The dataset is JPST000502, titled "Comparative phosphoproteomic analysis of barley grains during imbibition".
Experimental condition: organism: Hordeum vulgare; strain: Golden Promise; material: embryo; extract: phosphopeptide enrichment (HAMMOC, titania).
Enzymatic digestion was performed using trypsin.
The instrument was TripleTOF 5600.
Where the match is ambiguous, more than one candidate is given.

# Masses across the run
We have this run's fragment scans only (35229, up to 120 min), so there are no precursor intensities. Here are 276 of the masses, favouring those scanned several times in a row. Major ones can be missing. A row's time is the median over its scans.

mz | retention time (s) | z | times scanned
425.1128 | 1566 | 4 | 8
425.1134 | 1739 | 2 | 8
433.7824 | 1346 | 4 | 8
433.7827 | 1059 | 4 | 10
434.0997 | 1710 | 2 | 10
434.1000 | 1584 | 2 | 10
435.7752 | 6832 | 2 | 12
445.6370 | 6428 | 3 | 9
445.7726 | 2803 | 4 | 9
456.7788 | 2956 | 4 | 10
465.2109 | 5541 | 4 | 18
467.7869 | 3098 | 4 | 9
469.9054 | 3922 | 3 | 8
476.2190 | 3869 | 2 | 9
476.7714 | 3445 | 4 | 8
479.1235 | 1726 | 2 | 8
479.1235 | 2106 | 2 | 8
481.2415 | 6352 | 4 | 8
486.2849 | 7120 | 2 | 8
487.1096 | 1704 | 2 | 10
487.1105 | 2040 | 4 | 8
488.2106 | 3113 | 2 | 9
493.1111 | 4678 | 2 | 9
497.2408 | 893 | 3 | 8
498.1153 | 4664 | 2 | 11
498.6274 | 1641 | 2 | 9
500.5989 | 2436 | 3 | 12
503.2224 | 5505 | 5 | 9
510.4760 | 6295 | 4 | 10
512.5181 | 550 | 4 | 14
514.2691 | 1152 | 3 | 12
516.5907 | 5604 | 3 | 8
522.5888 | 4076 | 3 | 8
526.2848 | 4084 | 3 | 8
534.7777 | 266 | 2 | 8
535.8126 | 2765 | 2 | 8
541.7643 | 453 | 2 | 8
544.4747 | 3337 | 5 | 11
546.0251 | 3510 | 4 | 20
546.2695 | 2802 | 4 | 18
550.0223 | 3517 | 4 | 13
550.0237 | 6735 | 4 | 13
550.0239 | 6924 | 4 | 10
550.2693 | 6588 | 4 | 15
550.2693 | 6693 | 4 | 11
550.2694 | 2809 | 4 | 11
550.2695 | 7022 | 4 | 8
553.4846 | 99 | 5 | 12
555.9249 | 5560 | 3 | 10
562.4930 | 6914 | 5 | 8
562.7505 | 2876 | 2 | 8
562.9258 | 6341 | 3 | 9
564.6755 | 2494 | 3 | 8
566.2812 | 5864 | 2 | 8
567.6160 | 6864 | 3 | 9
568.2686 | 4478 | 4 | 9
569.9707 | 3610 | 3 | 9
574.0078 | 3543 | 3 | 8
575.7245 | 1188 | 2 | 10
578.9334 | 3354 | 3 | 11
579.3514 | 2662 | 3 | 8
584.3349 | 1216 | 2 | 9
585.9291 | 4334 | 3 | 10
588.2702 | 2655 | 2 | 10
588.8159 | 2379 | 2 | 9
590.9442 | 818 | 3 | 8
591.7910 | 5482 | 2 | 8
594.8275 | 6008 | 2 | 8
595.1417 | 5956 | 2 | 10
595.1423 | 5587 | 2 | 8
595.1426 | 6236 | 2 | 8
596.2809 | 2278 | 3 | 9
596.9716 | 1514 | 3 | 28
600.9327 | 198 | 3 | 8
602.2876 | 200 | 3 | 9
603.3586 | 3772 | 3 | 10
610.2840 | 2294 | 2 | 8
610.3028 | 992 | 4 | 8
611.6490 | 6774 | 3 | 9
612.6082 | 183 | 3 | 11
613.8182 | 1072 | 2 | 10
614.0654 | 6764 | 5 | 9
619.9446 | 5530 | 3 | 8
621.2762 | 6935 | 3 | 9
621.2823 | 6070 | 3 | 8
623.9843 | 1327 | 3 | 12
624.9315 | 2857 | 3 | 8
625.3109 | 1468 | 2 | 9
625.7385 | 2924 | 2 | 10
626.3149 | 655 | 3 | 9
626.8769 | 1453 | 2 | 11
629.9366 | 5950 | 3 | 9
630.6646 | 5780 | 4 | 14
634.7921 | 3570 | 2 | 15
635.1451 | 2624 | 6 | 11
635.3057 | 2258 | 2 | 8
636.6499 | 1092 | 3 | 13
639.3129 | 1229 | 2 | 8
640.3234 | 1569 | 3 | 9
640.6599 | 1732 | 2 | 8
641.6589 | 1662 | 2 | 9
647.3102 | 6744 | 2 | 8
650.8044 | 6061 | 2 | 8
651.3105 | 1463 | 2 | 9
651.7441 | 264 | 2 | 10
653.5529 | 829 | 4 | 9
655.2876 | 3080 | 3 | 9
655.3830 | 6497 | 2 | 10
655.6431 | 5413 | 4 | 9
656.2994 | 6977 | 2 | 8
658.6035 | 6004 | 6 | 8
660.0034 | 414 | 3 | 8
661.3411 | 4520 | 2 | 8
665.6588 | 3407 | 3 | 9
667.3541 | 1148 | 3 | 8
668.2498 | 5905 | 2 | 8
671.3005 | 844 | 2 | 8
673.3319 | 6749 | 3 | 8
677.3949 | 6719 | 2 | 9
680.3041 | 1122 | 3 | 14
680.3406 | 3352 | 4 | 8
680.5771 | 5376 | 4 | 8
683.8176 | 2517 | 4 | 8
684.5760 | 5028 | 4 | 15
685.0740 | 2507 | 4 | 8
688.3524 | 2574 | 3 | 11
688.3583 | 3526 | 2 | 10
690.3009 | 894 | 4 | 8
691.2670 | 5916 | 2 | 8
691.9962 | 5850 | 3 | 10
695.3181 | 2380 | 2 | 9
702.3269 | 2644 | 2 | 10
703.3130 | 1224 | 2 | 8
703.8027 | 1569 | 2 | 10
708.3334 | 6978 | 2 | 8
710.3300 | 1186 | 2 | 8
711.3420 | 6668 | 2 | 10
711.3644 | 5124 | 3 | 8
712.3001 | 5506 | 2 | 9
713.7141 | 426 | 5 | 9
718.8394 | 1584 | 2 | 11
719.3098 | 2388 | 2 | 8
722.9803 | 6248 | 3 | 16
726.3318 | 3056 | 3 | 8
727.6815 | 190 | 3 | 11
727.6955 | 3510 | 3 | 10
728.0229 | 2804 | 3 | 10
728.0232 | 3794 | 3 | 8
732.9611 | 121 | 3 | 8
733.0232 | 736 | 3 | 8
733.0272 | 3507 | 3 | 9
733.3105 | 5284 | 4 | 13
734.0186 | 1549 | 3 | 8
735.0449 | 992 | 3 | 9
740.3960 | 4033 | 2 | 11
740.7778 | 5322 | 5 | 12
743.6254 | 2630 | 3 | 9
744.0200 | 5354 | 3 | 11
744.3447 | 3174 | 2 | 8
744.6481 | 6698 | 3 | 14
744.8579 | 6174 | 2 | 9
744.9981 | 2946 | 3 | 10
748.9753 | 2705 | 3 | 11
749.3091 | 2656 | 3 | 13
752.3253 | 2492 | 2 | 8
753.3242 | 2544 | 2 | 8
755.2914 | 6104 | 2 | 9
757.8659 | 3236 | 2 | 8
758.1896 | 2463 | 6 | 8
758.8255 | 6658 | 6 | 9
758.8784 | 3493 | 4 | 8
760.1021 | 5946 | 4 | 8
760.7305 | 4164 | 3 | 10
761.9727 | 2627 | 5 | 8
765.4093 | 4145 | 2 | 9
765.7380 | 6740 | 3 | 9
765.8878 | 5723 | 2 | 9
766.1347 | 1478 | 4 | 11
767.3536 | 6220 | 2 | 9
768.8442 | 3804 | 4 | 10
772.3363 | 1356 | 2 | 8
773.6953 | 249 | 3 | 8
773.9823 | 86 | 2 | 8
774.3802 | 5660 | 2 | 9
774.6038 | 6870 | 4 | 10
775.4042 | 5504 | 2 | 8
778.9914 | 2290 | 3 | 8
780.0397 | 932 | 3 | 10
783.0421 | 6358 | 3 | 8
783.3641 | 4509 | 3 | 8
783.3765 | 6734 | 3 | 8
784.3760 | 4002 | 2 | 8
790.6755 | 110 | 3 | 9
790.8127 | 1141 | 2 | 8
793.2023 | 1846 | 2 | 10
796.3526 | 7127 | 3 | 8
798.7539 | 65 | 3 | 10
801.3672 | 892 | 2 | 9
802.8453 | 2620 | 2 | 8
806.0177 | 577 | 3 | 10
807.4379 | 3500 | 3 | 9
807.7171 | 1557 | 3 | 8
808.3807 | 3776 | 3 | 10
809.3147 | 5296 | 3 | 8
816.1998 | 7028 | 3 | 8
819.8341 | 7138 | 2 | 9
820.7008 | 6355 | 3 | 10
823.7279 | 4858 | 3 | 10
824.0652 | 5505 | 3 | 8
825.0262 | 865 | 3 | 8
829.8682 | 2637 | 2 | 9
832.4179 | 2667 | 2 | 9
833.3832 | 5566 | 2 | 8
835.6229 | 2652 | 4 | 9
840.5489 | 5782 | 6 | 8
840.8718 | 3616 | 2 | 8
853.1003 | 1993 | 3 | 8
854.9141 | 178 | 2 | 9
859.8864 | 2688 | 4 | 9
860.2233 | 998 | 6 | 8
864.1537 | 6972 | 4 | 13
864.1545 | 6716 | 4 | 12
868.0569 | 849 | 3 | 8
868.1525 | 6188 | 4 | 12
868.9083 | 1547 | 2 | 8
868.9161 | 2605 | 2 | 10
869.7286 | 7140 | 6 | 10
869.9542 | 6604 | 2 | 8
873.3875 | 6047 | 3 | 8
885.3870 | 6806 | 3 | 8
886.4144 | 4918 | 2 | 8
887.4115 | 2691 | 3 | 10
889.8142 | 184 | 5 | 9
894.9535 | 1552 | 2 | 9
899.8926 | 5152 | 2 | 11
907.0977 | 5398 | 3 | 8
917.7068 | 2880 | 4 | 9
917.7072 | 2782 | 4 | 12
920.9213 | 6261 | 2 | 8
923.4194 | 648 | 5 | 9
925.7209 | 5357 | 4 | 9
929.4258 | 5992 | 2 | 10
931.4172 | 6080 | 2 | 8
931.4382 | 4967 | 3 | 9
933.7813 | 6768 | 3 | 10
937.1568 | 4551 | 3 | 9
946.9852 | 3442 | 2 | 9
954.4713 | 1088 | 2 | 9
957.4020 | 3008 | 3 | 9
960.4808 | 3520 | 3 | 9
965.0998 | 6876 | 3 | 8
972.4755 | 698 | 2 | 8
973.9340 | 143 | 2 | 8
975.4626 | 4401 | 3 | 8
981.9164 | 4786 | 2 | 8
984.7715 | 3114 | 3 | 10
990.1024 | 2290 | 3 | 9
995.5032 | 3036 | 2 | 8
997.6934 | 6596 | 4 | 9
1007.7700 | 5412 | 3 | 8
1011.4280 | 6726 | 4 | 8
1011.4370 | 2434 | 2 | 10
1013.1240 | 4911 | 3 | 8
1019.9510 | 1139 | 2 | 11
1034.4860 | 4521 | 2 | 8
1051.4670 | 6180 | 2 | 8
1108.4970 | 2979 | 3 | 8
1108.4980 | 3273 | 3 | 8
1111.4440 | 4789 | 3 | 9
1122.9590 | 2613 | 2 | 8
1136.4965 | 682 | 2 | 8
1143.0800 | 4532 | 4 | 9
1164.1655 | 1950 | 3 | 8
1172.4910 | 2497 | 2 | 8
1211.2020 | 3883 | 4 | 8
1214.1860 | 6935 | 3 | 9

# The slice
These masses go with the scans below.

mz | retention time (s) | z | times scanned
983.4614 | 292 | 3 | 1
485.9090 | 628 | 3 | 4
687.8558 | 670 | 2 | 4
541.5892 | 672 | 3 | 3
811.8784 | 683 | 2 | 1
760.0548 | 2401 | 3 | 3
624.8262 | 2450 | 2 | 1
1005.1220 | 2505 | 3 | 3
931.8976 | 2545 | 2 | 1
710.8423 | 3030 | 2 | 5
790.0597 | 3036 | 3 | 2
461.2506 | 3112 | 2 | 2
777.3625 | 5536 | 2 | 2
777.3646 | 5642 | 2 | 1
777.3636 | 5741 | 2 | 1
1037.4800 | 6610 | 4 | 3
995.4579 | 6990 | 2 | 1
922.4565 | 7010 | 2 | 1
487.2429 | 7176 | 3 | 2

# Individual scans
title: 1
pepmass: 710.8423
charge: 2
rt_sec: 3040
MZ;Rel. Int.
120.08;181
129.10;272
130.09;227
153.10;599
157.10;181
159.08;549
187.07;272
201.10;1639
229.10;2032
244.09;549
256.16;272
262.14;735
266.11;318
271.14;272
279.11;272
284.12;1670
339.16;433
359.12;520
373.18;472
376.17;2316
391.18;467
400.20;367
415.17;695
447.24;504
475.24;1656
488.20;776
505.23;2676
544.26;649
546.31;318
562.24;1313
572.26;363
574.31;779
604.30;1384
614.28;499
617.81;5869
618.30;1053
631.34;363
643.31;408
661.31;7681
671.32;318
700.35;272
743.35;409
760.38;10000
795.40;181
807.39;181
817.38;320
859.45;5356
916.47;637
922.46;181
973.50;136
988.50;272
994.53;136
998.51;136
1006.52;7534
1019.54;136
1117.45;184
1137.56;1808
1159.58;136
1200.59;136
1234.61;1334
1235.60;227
Peak annotations:
262.14 → y2
391.18 → y3
505.23 → y4
604.30 → y5
859.45 → y8
1006.52 → y9
1137.56 → y10
1234.61 → y11
617.81 → y11^2
187.07 → b2
284.12 → b3
415.17 → b4
562.24 → b5
661.31 → b6
760.38 → b7
817.38 → b8
916.47 → b9
373.18 → y3-H2O
488.20 → y4-NH3
643.31 → y6-H2O
743.35 → y7-NH3
988.50 → y9-H2O
266.11 → b3-H2O
159.08 → a2
229.10 → PM internal
244.09 → NE internal
256.16 → VVG internal
376.17 → PMF internal
475.24 → PMFV internal
574.31 → PMFVV internal
120.08 → imm F
Ranking:
- DAPMFVVGVNEDK | 0.99

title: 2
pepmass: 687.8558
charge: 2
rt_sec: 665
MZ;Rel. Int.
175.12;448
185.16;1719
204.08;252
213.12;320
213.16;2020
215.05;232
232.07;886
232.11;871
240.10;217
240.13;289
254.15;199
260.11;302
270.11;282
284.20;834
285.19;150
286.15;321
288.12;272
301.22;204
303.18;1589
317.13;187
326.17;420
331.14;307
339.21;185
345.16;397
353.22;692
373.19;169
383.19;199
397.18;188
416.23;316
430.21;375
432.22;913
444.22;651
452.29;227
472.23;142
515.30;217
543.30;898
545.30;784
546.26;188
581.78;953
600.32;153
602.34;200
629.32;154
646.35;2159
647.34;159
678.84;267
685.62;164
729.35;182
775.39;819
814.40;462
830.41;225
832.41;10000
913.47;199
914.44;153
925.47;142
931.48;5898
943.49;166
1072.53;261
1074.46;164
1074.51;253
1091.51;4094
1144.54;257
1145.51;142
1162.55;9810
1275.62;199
Peak annotations:
175.12 → y1
303.18 → y2
432.22 → y3
545.30 → y4
646.35 → y5
775.39 → y6
832.41 → y7
931.48 → y8
1091.51 → y9
546.26 → y9^2
1162.55 → y10
581.78 → y10^2
1275.62 → y11
213.16 → b2
284.20 → b3
444.22 → b4
543.30 → b5
600.32 → b6
729.35 → b7
830.41 → b8
943.49 → b9
1072.53 → b10
286.15 → y2-NH3
629.32 → y5-NH3
814.40 → y7-H2O
913.47 → y8-H2O
914.44 → y8-NH3
1144.54 → y10-H2O
1145.51 → y10-NH3
925.47 → b9-H2O
185.16 → a2
416.23 → a4
515.30 → a5
678.84 → precursor-H2O^2
204.08 → AC[Carbamidomethyl]-CO internal
232.07 → AC[Carbamidomethyl] internal
317.13 → C[Carbamidomethyl]VG internal
331.14 → AC[Carbamidomethyl]V internal
Ranking:
- VIAC[Carbamidomethyl]VGETLEQR | 0.99

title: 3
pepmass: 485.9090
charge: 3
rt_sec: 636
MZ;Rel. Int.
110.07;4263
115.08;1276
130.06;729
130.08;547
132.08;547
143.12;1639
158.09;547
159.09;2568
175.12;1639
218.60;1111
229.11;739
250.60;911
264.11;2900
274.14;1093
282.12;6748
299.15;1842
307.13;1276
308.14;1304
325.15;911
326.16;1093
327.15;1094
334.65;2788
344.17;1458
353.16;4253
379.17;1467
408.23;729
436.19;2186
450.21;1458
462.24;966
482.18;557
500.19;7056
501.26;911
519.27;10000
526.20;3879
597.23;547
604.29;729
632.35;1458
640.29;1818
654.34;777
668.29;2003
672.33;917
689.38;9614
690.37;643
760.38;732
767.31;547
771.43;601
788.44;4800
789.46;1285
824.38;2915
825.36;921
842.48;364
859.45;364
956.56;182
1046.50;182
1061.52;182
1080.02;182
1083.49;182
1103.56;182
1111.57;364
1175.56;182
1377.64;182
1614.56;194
Peak annotations:
175.12 → y1
462.24 → y3
519.27 → y4
632.35 → y5
689.38 → y6
788.44 → y7
1103.56 → y10
282.12 → b3
353.16 → b4
500.19 → b5
250.60 → b5^2
597.23 → b6
668.29 → b7
334.65 → b7^2
824.38 → b9
158.09 → y1-NH3
344.17 → y2-NH3
501.26 → y4-H2O
264.11 → b3-H2O
436.19 → b5-CH4SO
482.18 → b5-H2O
604.29 → b7-CH4SO
110.07 → imm H
159.09 → imm W
Ranking:
- SGHAM[Oxidation]PAVGLGTWR | 0.99

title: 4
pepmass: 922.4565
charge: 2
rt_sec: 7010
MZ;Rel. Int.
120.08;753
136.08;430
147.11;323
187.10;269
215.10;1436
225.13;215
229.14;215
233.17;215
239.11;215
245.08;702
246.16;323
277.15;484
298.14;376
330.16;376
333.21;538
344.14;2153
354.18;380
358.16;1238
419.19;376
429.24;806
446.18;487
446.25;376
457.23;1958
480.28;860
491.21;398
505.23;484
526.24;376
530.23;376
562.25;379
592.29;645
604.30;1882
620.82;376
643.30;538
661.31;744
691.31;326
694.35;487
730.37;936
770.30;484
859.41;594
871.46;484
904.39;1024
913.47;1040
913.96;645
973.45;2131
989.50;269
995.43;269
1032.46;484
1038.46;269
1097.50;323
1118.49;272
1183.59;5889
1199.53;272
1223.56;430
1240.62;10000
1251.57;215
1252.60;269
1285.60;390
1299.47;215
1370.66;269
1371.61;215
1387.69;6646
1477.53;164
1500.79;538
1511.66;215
Peak annotations:
147.11 → y1
480.28 → y4
730.37 → y6
859.41 → y7
973.45 → y8
1183.59 → y10
592.29 → y10^2
1240.62 → y11
620.82 → y11^2
1387.69 → y12
694.35 → y12^2
1500.79 → y13
215.10 → b2
344.14 → b3
457.23 → b4
604.30 → b5
661.31 → b6
871.46 → b8
1370.66 → y12-NH3
643.30 → b6-H2O
1097.50 → b10-NH3
913.47 → precursor-H2O^2
913.96 → precursor-NH3^2
245.08 → DE internal
358.16 → DEI internal
505.23 → DEIF internal
120.08 → imm F
136.08 → imm Y
Ranking:
- VDEIFGPINESYFSVK | 0.99

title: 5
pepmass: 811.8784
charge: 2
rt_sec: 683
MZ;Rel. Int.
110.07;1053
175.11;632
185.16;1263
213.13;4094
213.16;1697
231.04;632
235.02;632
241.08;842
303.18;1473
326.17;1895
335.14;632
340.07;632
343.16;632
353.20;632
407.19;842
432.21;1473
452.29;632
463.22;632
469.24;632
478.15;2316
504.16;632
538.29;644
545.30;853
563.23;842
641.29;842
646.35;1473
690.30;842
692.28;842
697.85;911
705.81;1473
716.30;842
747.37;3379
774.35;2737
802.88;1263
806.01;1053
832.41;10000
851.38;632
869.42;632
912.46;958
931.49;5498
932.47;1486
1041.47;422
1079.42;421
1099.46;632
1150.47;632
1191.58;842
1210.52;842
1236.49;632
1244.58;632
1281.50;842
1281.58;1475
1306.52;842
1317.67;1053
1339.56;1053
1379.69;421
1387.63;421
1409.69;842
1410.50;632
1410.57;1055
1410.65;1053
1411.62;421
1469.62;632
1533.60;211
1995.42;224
Against scan 2, this peptide measures about 248.05 Da heavier. Recurring here: scan 2's b2, y2, y3, y4, y5, y7 and y8. Shifted by that mass, divided by the ion's charge: scan 2's b4 to 692.28, y9 to 1339.56, y10 to 1410.57, y10^2 to 705.81.
Peak annotations:
303.18 → y2
432.21 → y3
545.30 → y4
646.35 → y5
832.41 → y7
931.49 → y8
1339.56 → y9
1410.57 → y10
705.81 → y10^2
213.16 → b2
692.28 → b4
185.16 → a2
802.88 → precursor-H2O^2
Ranking:
- VIAC[Glutathione]VGETLEQR | 0.90

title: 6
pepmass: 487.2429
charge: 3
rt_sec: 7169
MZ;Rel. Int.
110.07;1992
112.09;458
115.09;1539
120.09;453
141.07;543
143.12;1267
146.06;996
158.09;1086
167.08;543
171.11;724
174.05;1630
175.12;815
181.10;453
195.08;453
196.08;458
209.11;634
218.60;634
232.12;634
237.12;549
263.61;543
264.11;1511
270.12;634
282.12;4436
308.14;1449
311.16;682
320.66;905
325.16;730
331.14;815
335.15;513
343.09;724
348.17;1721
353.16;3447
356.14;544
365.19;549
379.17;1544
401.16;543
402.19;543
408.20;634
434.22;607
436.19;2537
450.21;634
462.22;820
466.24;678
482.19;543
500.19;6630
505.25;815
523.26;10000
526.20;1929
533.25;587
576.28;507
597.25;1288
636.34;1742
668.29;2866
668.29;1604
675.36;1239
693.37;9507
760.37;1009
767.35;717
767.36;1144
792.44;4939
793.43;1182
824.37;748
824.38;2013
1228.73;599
Compared with scan 3, this peptide measures about 4.00 Da heavier. The peaks in common include scan 3's b3, b4, b5, b6, b7, b9 and y1. Moved by the same mass: that scan's y3 to 466.24, y4 to 523.26, y5 to 636.34, y6 to 693.37, y7 to 792.44.
Peak annotations:
175.12 → y1
365.19 → y2
466.24 → y3
523.26 → y4
636.34 → y5
693.37 → y6
792.44 → y7
282.12 → b3
353.16 → b4
500.19 → b5
597.25 → b6
668.29 → b7
767.35 → b8
824.37 → b9
158.09 → y1-NH3
348.17 → y2-NH3
505.25 → y4-H2O
675.36 → y6-H2O
264.11 → b3-H2O
335.15 → b4-H2O
436.19 → b5-CH4SO
533.25 → b6-CH4SO
760.37 → b9-CH4SO
325.16 → a4
143.12 → AV-CO internal
171.11 → AV internal
110.07 → imm H
112.09 → imm R-NH3
Ranking:
- SGHAM[Oxidation]PAVGLGTW[Trp->Kynurenin]R | 0.90

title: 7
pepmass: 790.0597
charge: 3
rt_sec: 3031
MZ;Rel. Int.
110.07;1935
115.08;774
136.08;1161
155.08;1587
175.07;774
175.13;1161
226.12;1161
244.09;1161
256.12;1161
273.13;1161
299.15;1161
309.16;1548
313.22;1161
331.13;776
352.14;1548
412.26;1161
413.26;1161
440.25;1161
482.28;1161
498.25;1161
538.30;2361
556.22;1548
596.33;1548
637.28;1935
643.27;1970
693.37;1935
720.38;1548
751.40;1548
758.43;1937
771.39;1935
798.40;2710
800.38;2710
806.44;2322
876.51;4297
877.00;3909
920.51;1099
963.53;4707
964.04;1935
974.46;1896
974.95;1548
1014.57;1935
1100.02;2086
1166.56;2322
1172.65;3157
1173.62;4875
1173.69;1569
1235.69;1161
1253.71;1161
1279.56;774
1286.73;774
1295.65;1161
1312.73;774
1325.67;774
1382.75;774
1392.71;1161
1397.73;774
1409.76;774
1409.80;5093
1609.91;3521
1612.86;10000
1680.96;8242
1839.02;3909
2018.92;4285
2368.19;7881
Peak annotations:
1014.57 → y10
1312.73 → y14
1409.80 → y15
1609.91 → y17
1680.96 → y18
876.51 → y19^2
1839.02 → y20
963.53 → y21^2
175.07 → b2
413.26 → y3-NH3
244.09 → b3-H3PO4
226.12 → PGA internal
Ranking:
- SSS[Phospho]TSSAASLPGAVAGVGGISNVRR | 0.25
- S[Phospho]SSTSSAASLPGAVAGVGGISNVRR | 0.25
- SSST[Phospho]SSAASLPGAVAGVGGISNVRR | 0.20
- SS[Phospho]STSSAASLPGAVAGVGGISNVRR | 0.15
Too few site-determining ions to place the modification firmly.

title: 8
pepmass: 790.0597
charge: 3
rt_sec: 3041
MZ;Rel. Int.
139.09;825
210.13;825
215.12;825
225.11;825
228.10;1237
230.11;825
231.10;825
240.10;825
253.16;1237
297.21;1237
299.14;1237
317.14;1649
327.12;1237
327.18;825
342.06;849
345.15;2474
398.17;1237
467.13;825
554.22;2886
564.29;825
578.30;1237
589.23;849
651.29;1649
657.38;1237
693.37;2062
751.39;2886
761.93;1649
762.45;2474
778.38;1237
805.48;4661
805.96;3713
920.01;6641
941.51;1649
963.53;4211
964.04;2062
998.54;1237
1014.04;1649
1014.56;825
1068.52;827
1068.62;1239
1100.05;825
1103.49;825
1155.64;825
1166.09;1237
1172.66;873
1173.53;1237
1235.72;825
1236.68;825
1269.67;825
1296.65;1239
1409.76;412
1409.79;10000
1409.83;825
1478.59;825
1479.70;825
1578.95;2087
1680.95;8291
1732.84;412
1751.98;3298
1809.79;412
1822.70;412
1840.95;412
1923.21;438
Peak annotations:
1014.56 → y10
1409.79 → y15
761.93 → y16^2
1680.95 → y18
1751.98 → y19
920.01 → y20^2
963.53 → y21^2
1014.04 → y22^2
Ranking:
- S[Phospho]SSTSSAASLPGAVAGVGGISNVRR | 0.55
- SS[Phospho]STSSAASLPGAVAGVGGISNVRR | 0.25
- SSS[Phospho]TSSAASLPGAVAGVGGISNVRR | 0.10
Too few site-determining ions to place the modification firmly.

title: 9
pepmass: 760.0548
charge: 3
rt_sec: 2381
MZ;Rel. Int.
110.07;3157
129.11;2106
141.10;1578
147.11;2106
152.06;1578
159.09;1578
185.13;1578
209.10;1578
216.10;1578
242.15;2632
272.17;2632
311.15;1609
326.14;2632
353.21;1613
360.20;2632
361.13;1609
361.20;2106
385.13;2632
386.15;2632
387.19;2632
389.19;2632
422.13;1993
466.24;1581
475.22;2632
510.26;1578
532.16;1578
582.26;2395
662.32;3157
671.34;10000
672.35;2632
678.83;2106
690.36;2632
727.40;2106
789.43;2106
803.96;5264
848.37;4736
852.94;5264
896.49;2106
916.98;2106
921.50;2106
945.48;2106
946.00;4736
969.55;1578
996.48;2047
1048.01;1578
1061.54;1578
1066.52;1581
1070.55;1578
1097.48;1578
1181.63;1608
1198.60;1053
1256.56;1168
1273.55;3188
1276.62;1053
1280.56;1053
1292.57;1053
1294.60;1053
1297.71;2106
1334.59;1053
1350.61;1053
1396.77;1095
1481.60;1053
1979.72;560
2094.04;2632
Peak annotations:
147.11 → y1
996.48 → y9
852.94 → y16^2
916.98 → y18^2
945.48 → y19^2
2094.04 → y21
185.13 → b2
242.15 → b3
389.19 → b4
803.96 → b17^2
1066.52 → b22^2
475.22 → y5-H3PO4
671.34 → y7-H3PO4
969.55 → y10-H3PO4
1297.71 → y13-H3PO4
1396.77 → y14-H3PO4
896.49 → y19-H3PO4^2
510.26 → b7-CH4SO
727.40 → precursor-H3PO4^3
Ranking:
- ALGM[Oxidation]GGAPLVVQTAVKPVDS[Phospho]GSK | 0.60
- ALGM[Oxidation]GGAPLVVQTAVKPVDSGS[Phospho]K | 0.40
Too few site-determining ions to place the modification firmly.

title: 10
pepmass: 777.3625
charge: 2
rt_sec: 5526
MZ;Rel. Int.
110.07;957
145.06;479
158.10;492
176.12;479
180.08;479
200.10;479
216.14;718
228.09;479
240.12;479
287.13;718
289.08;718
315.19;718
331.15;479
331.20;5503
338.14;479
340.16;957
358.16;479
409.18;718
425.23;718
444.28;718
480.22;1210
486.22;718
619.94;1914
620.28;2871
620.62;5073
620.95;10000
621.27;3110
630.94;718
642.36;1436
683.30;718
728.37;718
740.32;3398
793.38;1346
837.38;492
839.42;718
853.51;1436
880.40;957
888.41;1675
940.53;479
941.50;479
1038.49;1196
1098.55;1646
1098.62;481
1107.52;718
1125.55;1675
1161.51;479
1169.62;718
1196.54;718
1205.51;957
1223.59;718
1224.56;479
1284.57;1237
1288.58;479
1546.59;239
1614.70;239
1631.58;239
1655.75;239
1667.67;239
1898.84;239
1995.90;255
Peak annotations:
331.20 → y3
444.28 → y4
793.38 → y7
880.40 → y8
1038.49 → y10
1196.54 → y12
200.10 → b3
287.13 → b4
1098.55 → y12-H3PO4
1169.62 → y13-H3PO4
340.16 → b5-H2O
1125.55 → b14-H3PO4
1205.51 → b14-H2O
728.37 → precursor-H3PO4^2
Ranking:
- GAASASASASAPT[Phospho]LPSK | 0.85
- GAASASASAS[Phospho]APTLPSK | 0.15
Too few site-determining ions to place the modification firmly.

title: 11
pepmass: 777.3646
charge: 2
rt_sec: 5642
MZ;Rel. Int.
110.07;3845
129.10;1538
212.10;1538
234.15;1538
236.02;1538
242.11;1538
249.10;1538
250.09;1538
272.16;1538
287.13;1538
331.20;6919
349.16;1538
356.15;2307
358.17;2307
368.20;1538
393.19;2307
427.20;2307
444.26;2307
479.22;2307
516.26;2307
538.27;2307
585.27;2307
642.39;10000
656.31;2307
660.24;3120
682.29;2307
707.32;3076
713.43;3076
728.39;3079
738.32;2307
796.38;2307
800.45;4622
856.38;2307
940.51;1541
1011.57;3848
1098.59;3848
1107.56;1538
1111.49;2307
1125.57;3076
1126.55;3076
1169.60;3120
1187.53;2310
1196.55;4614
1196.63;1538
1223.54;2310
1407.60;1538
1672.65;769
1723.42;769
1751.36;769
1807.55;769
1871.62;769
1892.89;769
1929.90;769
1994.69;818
Same precursor as scan 10, but 2 min later. A modification may sit on another residue here, which would move the fragments between the two sites. Shared peaks include scan 10's b4, y3 and y12.
Peak annotations:
234.15 → y2
331.20 → y3
642.39 → y6
800.45 → y8
1196.55 → y12
287.13 → b4
358.17 → b5
1223.54 → b14
1407.60 → b16
129.10 → y1-H2O
940.51 → y10-H3PO4
1098.59 → y12-H3PO4
1169.60 → y13-H3PO4
585.27 → b8-H3PO4
656.31 → b9-H3PO4
1125.57 → b14-H3PO4
728.39 → precursor-H3PO4^2
Ranking:
- GAASASAS[Phospho]ASAPTLPSK | 0.90
- GAASAS[Phospho]ASASAPTLPSK | 0.05
Too few site-determining ions to place the modification firmly.

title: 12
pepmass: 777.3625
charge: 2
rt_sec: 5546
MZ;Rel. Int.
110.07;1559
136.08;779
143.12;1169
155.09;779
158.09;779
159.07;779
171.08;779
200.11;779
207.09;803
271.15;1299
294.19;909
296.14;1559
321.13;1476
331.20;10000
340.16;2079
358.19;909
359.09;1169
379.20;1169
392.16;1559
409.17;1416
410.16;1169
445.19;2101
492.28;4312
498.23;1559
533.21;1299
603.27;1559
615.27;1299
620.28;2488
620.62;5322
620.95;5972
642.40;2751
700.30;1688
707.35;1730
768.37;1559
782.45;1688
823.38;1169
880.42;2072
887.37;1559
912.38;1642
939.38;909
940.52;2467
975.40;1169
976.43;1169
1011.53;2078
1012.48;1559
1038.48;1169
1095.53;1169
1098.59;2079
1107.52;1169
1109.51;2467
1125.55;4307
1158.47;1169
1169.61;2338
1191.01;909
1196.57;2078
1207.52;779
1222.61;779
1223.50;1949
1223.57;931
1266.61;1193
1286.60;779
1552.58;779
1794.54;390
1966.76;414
Same precursor as scan 10 and at about the same time. Shared peaks include that scan's y3, y8, y10 and y12.
Peak annotations:
331.20 → y3
880.42 → y8
1038.48 → y10
1109.51 → y11
1196.57 → y12
603.27 → b8
1223.50 → b14
782.45 → y8-H3PO4
940.52 → y10-H3PO4
1011.53 → y11-H3PO4
1098.59 → y12-H3PO4
1169.61 → y13-H3PO4
340.16 → b5-H2O
498.23 → b7-H2O
1012.48 → b13-H3PO4
1125.55 → b14-H3PO4
1222.61 → b15-H3PO4
768.37 → precursor-H2O^2
392.16 → PT[Phospho]L internal
Ranking:
- GAASASASASAPT[Phospho]LPSK | 0.60
- GAASASASAS[Phospho]APTLPSK | 0.40
Too few site-determining ions to place the modification firmly.

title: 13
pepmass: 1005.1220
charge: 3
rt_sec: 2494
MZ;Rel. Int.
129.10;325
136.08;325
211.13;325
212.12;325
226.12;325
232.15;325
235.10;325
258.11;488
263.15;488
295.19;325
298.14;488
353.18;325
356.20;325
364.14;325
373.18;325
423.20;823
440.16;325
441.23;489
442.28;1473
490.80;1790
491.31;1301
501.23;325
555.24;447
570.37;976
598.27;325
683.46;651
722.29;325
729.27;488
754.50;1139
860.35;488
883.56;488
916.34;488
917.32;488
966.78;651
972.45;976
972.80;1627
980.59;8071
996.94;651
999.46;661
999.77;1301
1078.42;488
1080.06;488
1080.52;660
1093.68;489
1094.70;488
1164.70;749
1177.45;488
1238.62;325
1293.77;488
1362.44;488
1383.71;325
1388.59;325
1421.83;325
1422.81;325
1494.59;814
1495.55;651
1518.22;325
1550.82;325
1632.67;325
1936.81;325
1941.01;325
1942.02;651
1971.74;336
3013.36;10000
Peak annotations:
442.28 → y4
570.37 → y5
683.46 → y6
754.50 → y7
980.59 → y9
490.80 → y9^2
1093.68 → y10
1164.70 → y11
1293.77 → y12
1421.83 → y13
1941.01 → y18
1080.06 → y20^2
1362.44 → b13
226.12 → b3-H3PO4
1177.45 → b12-H3PO4
1494.59 → b15-H3PO4
129.10 → a2
972.45 → precursor-H3PO4^3
999.46 → precursor-NH3^3
3013.36 → precursor
298.14 → PEA internal
1942.02 → y18 iso1
Ranking:
- VGS[Phospho]SQNSDAM[Oxidation]SDSTEQEAIPEAIKPIGR | 0.35
- VGSS[Phospho]QNSDAM[Oxidation]SDSTEQEAIPEAIKPIGR | 0.30
- VGSSQNS[Phospho]DAM[Oxidation]SDSTEQEAIPEAIKPIGR | 0.30
Too few site-determining ions to place the modification firmly.

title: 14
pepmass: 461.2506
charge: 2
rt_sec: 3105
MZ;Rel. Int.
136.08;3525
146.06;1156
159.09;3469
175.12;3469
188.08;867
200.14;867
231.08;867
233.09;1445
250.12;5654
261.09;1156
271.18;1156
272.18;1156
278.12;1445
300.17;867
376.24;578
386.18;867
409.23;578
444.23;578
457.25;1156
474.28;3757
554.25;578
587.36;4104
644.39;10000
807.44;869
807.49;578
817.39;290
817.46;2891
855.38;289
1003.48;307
Peak annotations:
175.12 → y1
474.28 → y3
587.36 → y4
644.39 → y5
807.44 → y6
278.12 → b2
457.25 → y3-NH3
261.09 → b2-NH3
250.12 → a2
272.18 → IW-CO internal
300.17 → IW internal
136.08 → imm Y
Ranking:
- NYGIWLR | 0.99

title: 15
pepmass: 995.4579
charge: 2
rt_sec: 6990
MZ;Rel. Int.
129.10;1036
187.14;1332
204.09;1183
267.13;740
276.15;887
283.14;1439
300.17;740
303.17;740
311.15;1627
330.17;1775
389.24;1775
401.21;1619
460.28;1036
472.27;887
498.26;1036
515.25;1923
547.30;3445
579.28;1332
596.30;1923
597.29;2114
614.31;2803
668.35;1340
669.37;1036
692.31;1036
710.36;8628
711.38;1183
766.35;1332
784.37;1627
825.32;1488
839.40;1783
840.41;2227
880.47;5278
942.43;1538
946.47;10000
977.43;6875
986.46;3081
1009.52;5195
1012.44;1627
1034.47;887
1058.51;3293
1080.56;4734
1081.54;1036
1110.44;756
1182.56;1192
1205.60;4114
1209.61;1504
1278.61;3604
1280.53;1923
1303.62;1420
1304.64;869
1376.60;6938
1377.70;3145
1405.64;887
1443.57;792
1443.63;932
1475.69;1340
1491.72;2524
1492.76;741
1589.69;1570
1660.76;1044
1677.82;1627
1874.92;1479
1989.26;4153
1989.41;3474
Peak annotations:
276.15 → y2
389.24 → y3
460.28 → y4
547.30 → y5
710.36 → y6
880.47 → y8
1009.52 → y9
1080.56 → y10
1209.61 → y11
1376.60 → y12
1475.69 → y13
1589.69 → y14
1660.76 → y15
330.17 → b3
401.21 → b4
515.25 → b5
614.31 → b6
1110.44 → b10
1280.53 → b12
1278.61 → y12-H3PO4
1377.70 → y13-H3PO4
1491.72 → y14-H3PO4
1677.82 → y16-H3PO4
839.40 → y16-H3PO4^2
596.30 → b6-H2O
597.29 → b6-NH3
1012.44 → b10-H3PO4
1182.56 → b12-H3PO4
946.47 → precursor-H3PO4^2
986.46 → precursor-H2O^2
Ranking:
- TIDANVS[Phospho]EAEGIYSALEK | 0.99

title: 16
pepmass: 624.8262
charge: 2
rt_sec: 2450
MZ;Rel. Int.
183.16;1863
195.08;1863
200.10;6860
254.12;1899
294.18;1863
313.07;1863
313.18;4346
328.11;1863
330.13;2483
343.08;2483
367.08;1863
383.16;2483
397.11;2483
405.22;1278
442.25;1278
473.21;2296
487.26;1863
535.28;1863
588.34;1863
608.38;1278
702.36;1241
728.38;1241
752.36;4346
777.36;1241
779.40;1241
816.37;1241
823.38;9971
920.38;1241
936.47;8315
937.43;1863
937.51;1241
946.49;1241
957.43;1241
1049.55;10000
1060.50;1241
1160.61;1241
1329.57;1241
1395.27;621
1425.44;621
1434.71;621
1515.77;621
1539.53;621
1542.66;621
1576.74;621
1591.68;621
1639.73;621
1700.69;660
Peak annotations:
294.18 → y2
752.36 → y6
823.38 → y7
936.47 → y8
1049.55 → y9
200.10 → b2
405.22 → y3-H2O
1160.61 → y10-NH3
330.13 → EAE internal
Ranking:
- AQIIAEAEEFK | 0.98

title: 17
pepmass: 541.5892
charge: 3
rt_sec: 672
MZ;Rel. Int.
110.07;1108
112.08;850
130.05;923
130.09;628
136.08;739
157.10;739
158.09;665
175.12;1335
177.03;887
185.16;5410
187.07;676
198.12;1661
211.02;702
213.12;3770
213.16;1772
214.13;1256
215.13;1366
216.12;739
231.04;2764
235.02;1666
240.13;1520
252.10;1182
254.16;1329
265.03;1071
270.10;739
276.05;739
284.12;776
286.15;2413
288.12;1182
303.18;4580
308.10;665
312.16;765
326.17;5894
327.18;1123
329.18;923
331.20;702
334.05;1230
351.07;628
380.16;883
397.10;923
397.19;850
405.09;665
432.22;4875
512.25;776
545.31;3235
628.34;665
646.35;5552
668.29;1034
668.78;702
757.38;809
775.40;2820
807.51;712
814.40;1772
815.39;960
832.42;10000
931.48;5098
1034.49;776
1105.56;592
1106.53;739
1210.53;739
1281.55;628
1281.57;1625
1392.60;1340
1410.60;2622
The same neutral mass as scan 5, at another charge and at about the same time. Shared peaks include scan 5's b2, y2, y3, y4, y5, y7, y8 and y10.
Peak annotations:
175.12 → y1
303.18 → y2
432.22 → y3
545.31 → y4
646.35 → y5
775.40 → y6
832.42 → y7
931.48 → y8
1410.60 → y10
213.16 → b2
158.09 → y1-NH3
286.15 → y2-NH3
628.34 → y5-H2O
757.38 → y6-H2O
814.40 → y7-H2O
815.39 → y7-NH3
1392.60 → y10-H2O
185.16 → a2
288.12 → GET internal
Ranking:
- VIAC[Glutathione]VGETLEQR | 0.85

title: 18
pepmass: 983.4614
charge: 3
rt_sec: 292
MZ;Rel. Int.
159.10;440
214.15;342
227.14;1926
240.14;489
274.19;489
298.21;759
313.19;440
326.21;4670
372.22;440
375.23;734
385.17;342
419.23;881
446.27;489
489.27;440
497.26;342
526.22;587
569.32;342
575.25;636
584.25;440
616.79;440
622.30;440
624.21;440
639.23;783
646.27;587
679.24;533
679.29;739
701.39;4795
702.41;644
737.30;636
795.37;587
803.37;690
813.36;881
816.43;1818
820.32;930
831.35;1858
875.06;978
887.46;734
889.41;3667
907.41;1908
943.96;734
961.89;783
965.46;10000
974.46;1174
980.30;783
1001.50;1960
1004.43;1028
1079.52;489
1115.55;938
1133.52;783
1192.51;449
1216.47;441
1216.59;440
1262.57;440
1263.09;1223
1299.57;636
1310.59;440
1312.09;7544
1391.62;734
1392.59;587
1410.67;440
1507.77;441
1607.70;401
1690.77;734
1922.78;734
Peak annotations:
274.19 → y2
446.27 → y4
701.39 → y7
816.43 → y8
887.46 → y9
1001.50 → y11
1115.55 → y12
1262.57 → y13
1391.62 → y14
1690.77 → y17
1079.52 → y22^2
1312.09 → y27^2
875.06 → y27^3
227.14 → b2
326.21 → b3
1263.09 → y27-H3PO4^2
298.21 → a3
Ranking:
- [Acetyl]-ALVPSGS[Phospho]GSAPVIAEVEM[Oxidation]NGGADPSAATVR | 0.45
- [Acetyl]-ALVPSGSGS[Phospho]APVIAEVEM[Oxidation]NGGADPSAATVR | 0.30
- [Acetyl]-ALVPS[Phospho]GSGSAPVIAEVEM[Oxidation]NGGADPSAATVR | 0.15
Too few site-determining ions to place the modification firmly.

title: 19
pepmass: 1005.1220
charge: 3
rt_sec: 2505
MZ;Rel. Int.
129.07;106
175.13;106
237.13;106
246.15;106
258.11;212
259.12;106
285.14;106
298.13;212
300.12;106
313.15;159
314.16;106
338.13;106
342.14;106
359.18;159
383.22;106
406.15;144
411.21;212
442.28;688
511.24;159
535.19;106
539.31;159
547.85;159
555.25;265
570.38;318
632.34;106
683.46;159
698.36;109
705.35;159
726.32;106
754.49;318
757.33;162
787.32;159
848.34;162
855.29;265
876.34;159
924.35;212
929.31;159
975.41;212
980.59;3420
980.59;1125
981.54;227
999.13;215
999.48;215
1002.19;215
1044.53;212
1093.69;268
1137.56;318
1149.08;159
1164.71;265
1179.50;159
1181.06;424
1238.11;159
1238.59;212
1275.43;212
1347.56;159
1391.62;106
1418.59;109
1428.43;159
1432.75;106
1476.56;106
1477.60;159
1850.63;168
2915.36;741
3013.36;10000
Peak annotations:
442.28 → y4
570.38 → y5
683.46 → y6
754.49 → y7
980.59 → y9
1093.69 → y10
1164.71 → y11
1044.53 → y19^2
1137.56 → y21^2
1181.06 → y22^2
1238.11 → y23^2
855.29 → b8
1275.43 → b12
1391.62 → b26^2
1149.08 → y22-CH4SO^2
313.15 → b4-H3PO4
555.25 → b6-H3PO4
757.33 → b8-H3PO4
999.13 → precursor-H2O^3
3013.36 → precursor
Ranking:
- VGS[Phospho]SQNSDAM[Oxidation]SDSTEQEAIPEAIKPIGR | 0.50
- VGSS[Phospho]QNSDAM[Oxidation]SDSTEQEAIPEAIKPIGR | 0.50
Too few site-determining ions to place the modification firmly.

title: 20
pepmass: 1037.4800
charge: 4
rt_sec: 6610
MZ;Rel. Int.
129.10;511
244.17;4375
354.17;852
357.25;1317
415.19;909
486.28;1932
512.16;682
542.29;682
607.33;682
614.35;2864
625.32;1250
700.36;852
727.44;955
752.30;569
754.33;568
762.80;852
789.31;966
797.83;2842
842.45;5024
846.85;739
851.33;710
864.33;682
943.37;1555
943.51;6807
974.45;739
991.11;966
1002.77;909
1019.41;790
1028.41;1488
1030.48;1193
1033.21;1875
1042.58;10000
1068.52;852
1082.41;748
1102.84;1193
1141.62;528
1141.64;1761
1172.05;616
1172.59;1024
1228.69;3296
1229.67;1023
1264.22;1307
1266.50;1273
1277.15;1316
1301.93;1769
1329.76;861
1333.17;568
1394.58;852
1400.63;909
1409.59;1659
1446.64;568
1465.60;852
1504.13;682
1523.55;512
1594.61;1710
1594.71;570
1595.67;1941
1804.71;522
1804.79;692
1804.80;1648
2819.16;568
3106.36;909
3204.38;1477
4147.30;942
Peak annotations:
244.17 → y2
357.25 → y3
614.35 → y5
727.44 → y6
842.45 → y7
943.51 → y8
1042.58 → y9
1141.64 → y10
1228.69 → y11
1172.05 → y22^2
1277.15 → y24^2
1082.41 → b7
1266.50 → b9
797.83 → b12^2
1804.79 → b14
1409.59 → b24^2
3204.38 → b28
789.31 → b12-NH3^2
1033.21 → precursor-NH3^4
625.32 → PLPTSE internal
Ranking:
- SRDC[Glutathione]TVDLAEQAPLPTSEPDNSDATSVVTDLQELPK | 0.35

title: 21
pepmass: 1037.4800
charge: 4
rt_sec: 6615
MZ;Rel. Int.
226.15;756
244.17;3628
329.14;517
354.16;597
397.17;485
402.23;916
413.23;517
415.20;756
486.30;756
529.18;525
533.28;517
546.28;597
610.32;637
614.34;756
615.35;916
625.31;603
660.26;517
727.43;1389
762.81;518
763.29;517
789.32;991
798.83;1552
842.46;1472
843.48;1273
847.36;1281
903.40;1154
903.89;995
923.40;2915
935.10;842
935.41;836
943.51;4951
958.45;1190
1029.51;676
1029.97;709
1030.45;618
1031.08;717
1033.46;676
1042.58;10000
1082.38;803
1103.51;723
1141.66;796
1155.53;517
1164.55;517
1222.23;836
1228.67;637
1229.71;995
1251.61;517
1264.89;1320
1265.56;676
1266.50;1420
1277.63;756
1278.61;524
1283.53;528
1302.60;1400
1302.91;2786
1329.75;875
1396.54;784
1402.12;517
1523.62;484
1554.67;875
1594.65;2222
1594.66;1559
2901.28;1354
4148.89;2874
Peak annotations:
244.17 → y2
486.30 → y4
614.34 → y5
727.43 → y6
842.46 → y7
943.51 → y8
1042.58 → y9
1141.66 → y10
1228.67 → y11
1029.51 → y19^2
1082.38 → b7
1266.50 → b9
1523.62 → b11
1594.65 → b12
226.15 → y2-H2O
413.23 → y7-NH3^2
789.32 → b12-NH3^2
Ranking:
- SRDC[Glutathione]TVDLAEQAPLPTSEPDNSDATSVVTDLQELPK | 0.35

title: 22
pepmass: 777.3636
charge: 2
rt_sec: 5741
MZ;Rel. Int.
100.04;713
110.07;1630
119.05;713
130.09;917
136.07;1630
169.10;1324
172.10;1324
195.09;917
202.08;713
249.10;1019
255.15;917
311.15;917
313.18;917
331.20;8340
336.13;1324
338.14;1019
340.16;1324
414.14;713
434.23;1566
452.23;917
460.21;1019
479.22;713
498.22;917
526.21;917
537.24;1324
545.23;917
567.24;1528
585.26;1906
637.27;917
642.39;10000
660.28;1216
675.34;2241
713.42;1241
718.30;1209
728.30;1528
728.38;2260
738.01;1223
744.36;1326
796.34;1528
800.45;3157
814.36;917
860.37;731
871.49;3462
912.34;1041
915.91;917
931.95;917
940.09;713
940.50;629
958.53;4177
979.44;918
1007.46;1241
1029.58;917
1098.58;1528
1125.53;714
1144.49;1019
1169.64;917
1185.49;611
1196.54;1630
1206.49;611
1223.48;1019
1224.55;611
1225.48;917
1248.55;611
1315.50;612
Same precursor as scan 11, but 2 min later. A modification may sit on another residue here, which would move the fragments between the two sites. Shared peaks include scan 11's y3, y6, y8 and y12.
Peak annotations:
331.20 → y3
642.39 → y6
713.42 → y7
800.45 → y8
871.49 → y9
958.53 → y10
1029.58 → y11
1196.54 → y12
912.34 → b11
130.09 → y1-NH3
313.18 → y3-H2O
940.50 → y10-H2O
1098.58 → y12-H3PO4
340.16 → b5-H2O
498.22 → b7-H3PO4
585.26 → b8-H3PO4
814.36 → b11-H3PO4
728.38 → precursor-H3PO4^2
169.10 → AP internal
Ranking:
- GAASAS[Phospho]ASASAPTLPSK | 0.85
- GAAS[Phospho]ASASASAPTLPSK | 0.10
Too few site-determining ions to place the modification firmly.

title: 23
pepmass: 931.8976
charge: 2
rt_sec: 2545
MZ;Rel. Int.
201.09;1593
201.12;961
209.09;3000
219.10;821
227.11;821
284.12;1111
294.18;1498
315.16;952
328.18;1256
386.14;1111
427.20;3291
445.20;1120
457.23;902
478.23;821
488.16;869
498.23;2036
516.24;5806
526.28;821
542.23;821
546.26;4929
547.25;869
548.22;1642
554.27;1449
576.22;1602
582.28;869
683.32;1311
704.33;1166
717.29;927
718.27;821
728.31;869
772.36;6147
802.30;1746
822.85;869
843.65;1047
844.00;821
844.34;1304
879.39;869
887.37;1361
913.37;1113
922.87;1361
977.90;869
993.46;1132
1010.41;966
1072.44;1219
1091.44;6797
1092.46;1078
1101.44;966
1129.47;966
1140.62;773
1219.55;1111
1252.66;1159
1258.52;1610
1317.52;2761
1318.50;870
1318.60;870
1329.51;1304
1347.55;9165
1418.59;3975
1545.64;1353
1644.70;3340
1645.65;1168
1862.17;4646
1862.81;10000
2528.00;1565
Peak annotations:
219.10 → y2
546.26 → y5
772.36 → y7
1347.55 → y12
1418.59 → y13
445.20 → b6
516.24 → b7
728.31 → b9
1091.44 → b12
1317.52 → b14
1545.64 → b16
1644.70 → b17
201.09 → y2-H2O
427.20 → b6-H2O
498.23 → b7-H2O
993.46 → b12-H3PO4
1219.55 → b14-H3PO4
284.12 → APD internal
294.18 → PVP internal
554.27 → PEPMV internal
Ranking:
- ASASGAAPDS[Phospho]PVPEPMVEA | 0.90

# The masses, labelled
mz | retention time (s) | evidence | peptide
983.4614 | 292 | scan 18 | [Acetyl]-ALVPSGS[Phospho]GSAPVIAEVEM[Oxidation]NGGADPSAATVR (site uncertain)
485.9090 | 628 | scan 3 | SGHAM[Oxidation]PAVGLGTWR
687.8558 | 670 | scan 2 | VIAC[Carbamidomethyl]VGETLEQR
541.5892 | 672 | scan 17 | VIAC[Glutathione]VGETLEQR
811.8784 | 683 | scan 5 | VIAC[Glutathione]VGETLEQR
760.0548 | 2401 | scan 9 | ALGM[Oxidation]GGAPLVVQTAVKPVDS[Phospho]GSK (site uncertain)
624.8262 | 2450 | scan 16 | AQIIAEAEEFK
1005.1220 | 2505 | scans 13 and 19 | VGS[Phospho]SQNSDAM[Oxidation]SDSTEQEAIPEAIKPIGR (site uncertain)
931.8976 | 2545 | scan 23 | ASASGAAPDS[Phospho]PVPEPMVEA
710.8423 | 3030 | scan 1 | DAPMFVVGVNEDK
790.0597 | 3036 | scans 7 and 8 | S[Phospho]SSTSSAASLPGAVAGVGGISNVRR (site uncertain)
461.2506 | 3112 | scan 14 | NYGIWLR
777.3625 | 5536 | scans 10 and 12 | GAASASASASAPT[Phospho]LPSK (site uncertain)
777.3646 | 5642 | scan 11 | GAASASAS[Phospho]ASAPTLPSK (site uncertain)
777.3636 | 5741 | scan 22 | GAASAS[Phospho]ASASAPTLPSK (site uncertain)
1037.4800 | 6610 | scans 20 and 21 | SRDC[Glutathione]TVDLAEQAPLPTSEPDNSDATSVVTDLQELPK (only a guess)
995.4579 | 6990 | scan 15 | TIDANVS[Phospho]EAEGIYSALEK
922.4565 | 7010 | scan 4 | VDEIFGPINESYFSVK
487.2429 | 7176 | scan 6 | SGHAM[Oxidation]PAVGLGTW[Trp->Kynurenin]R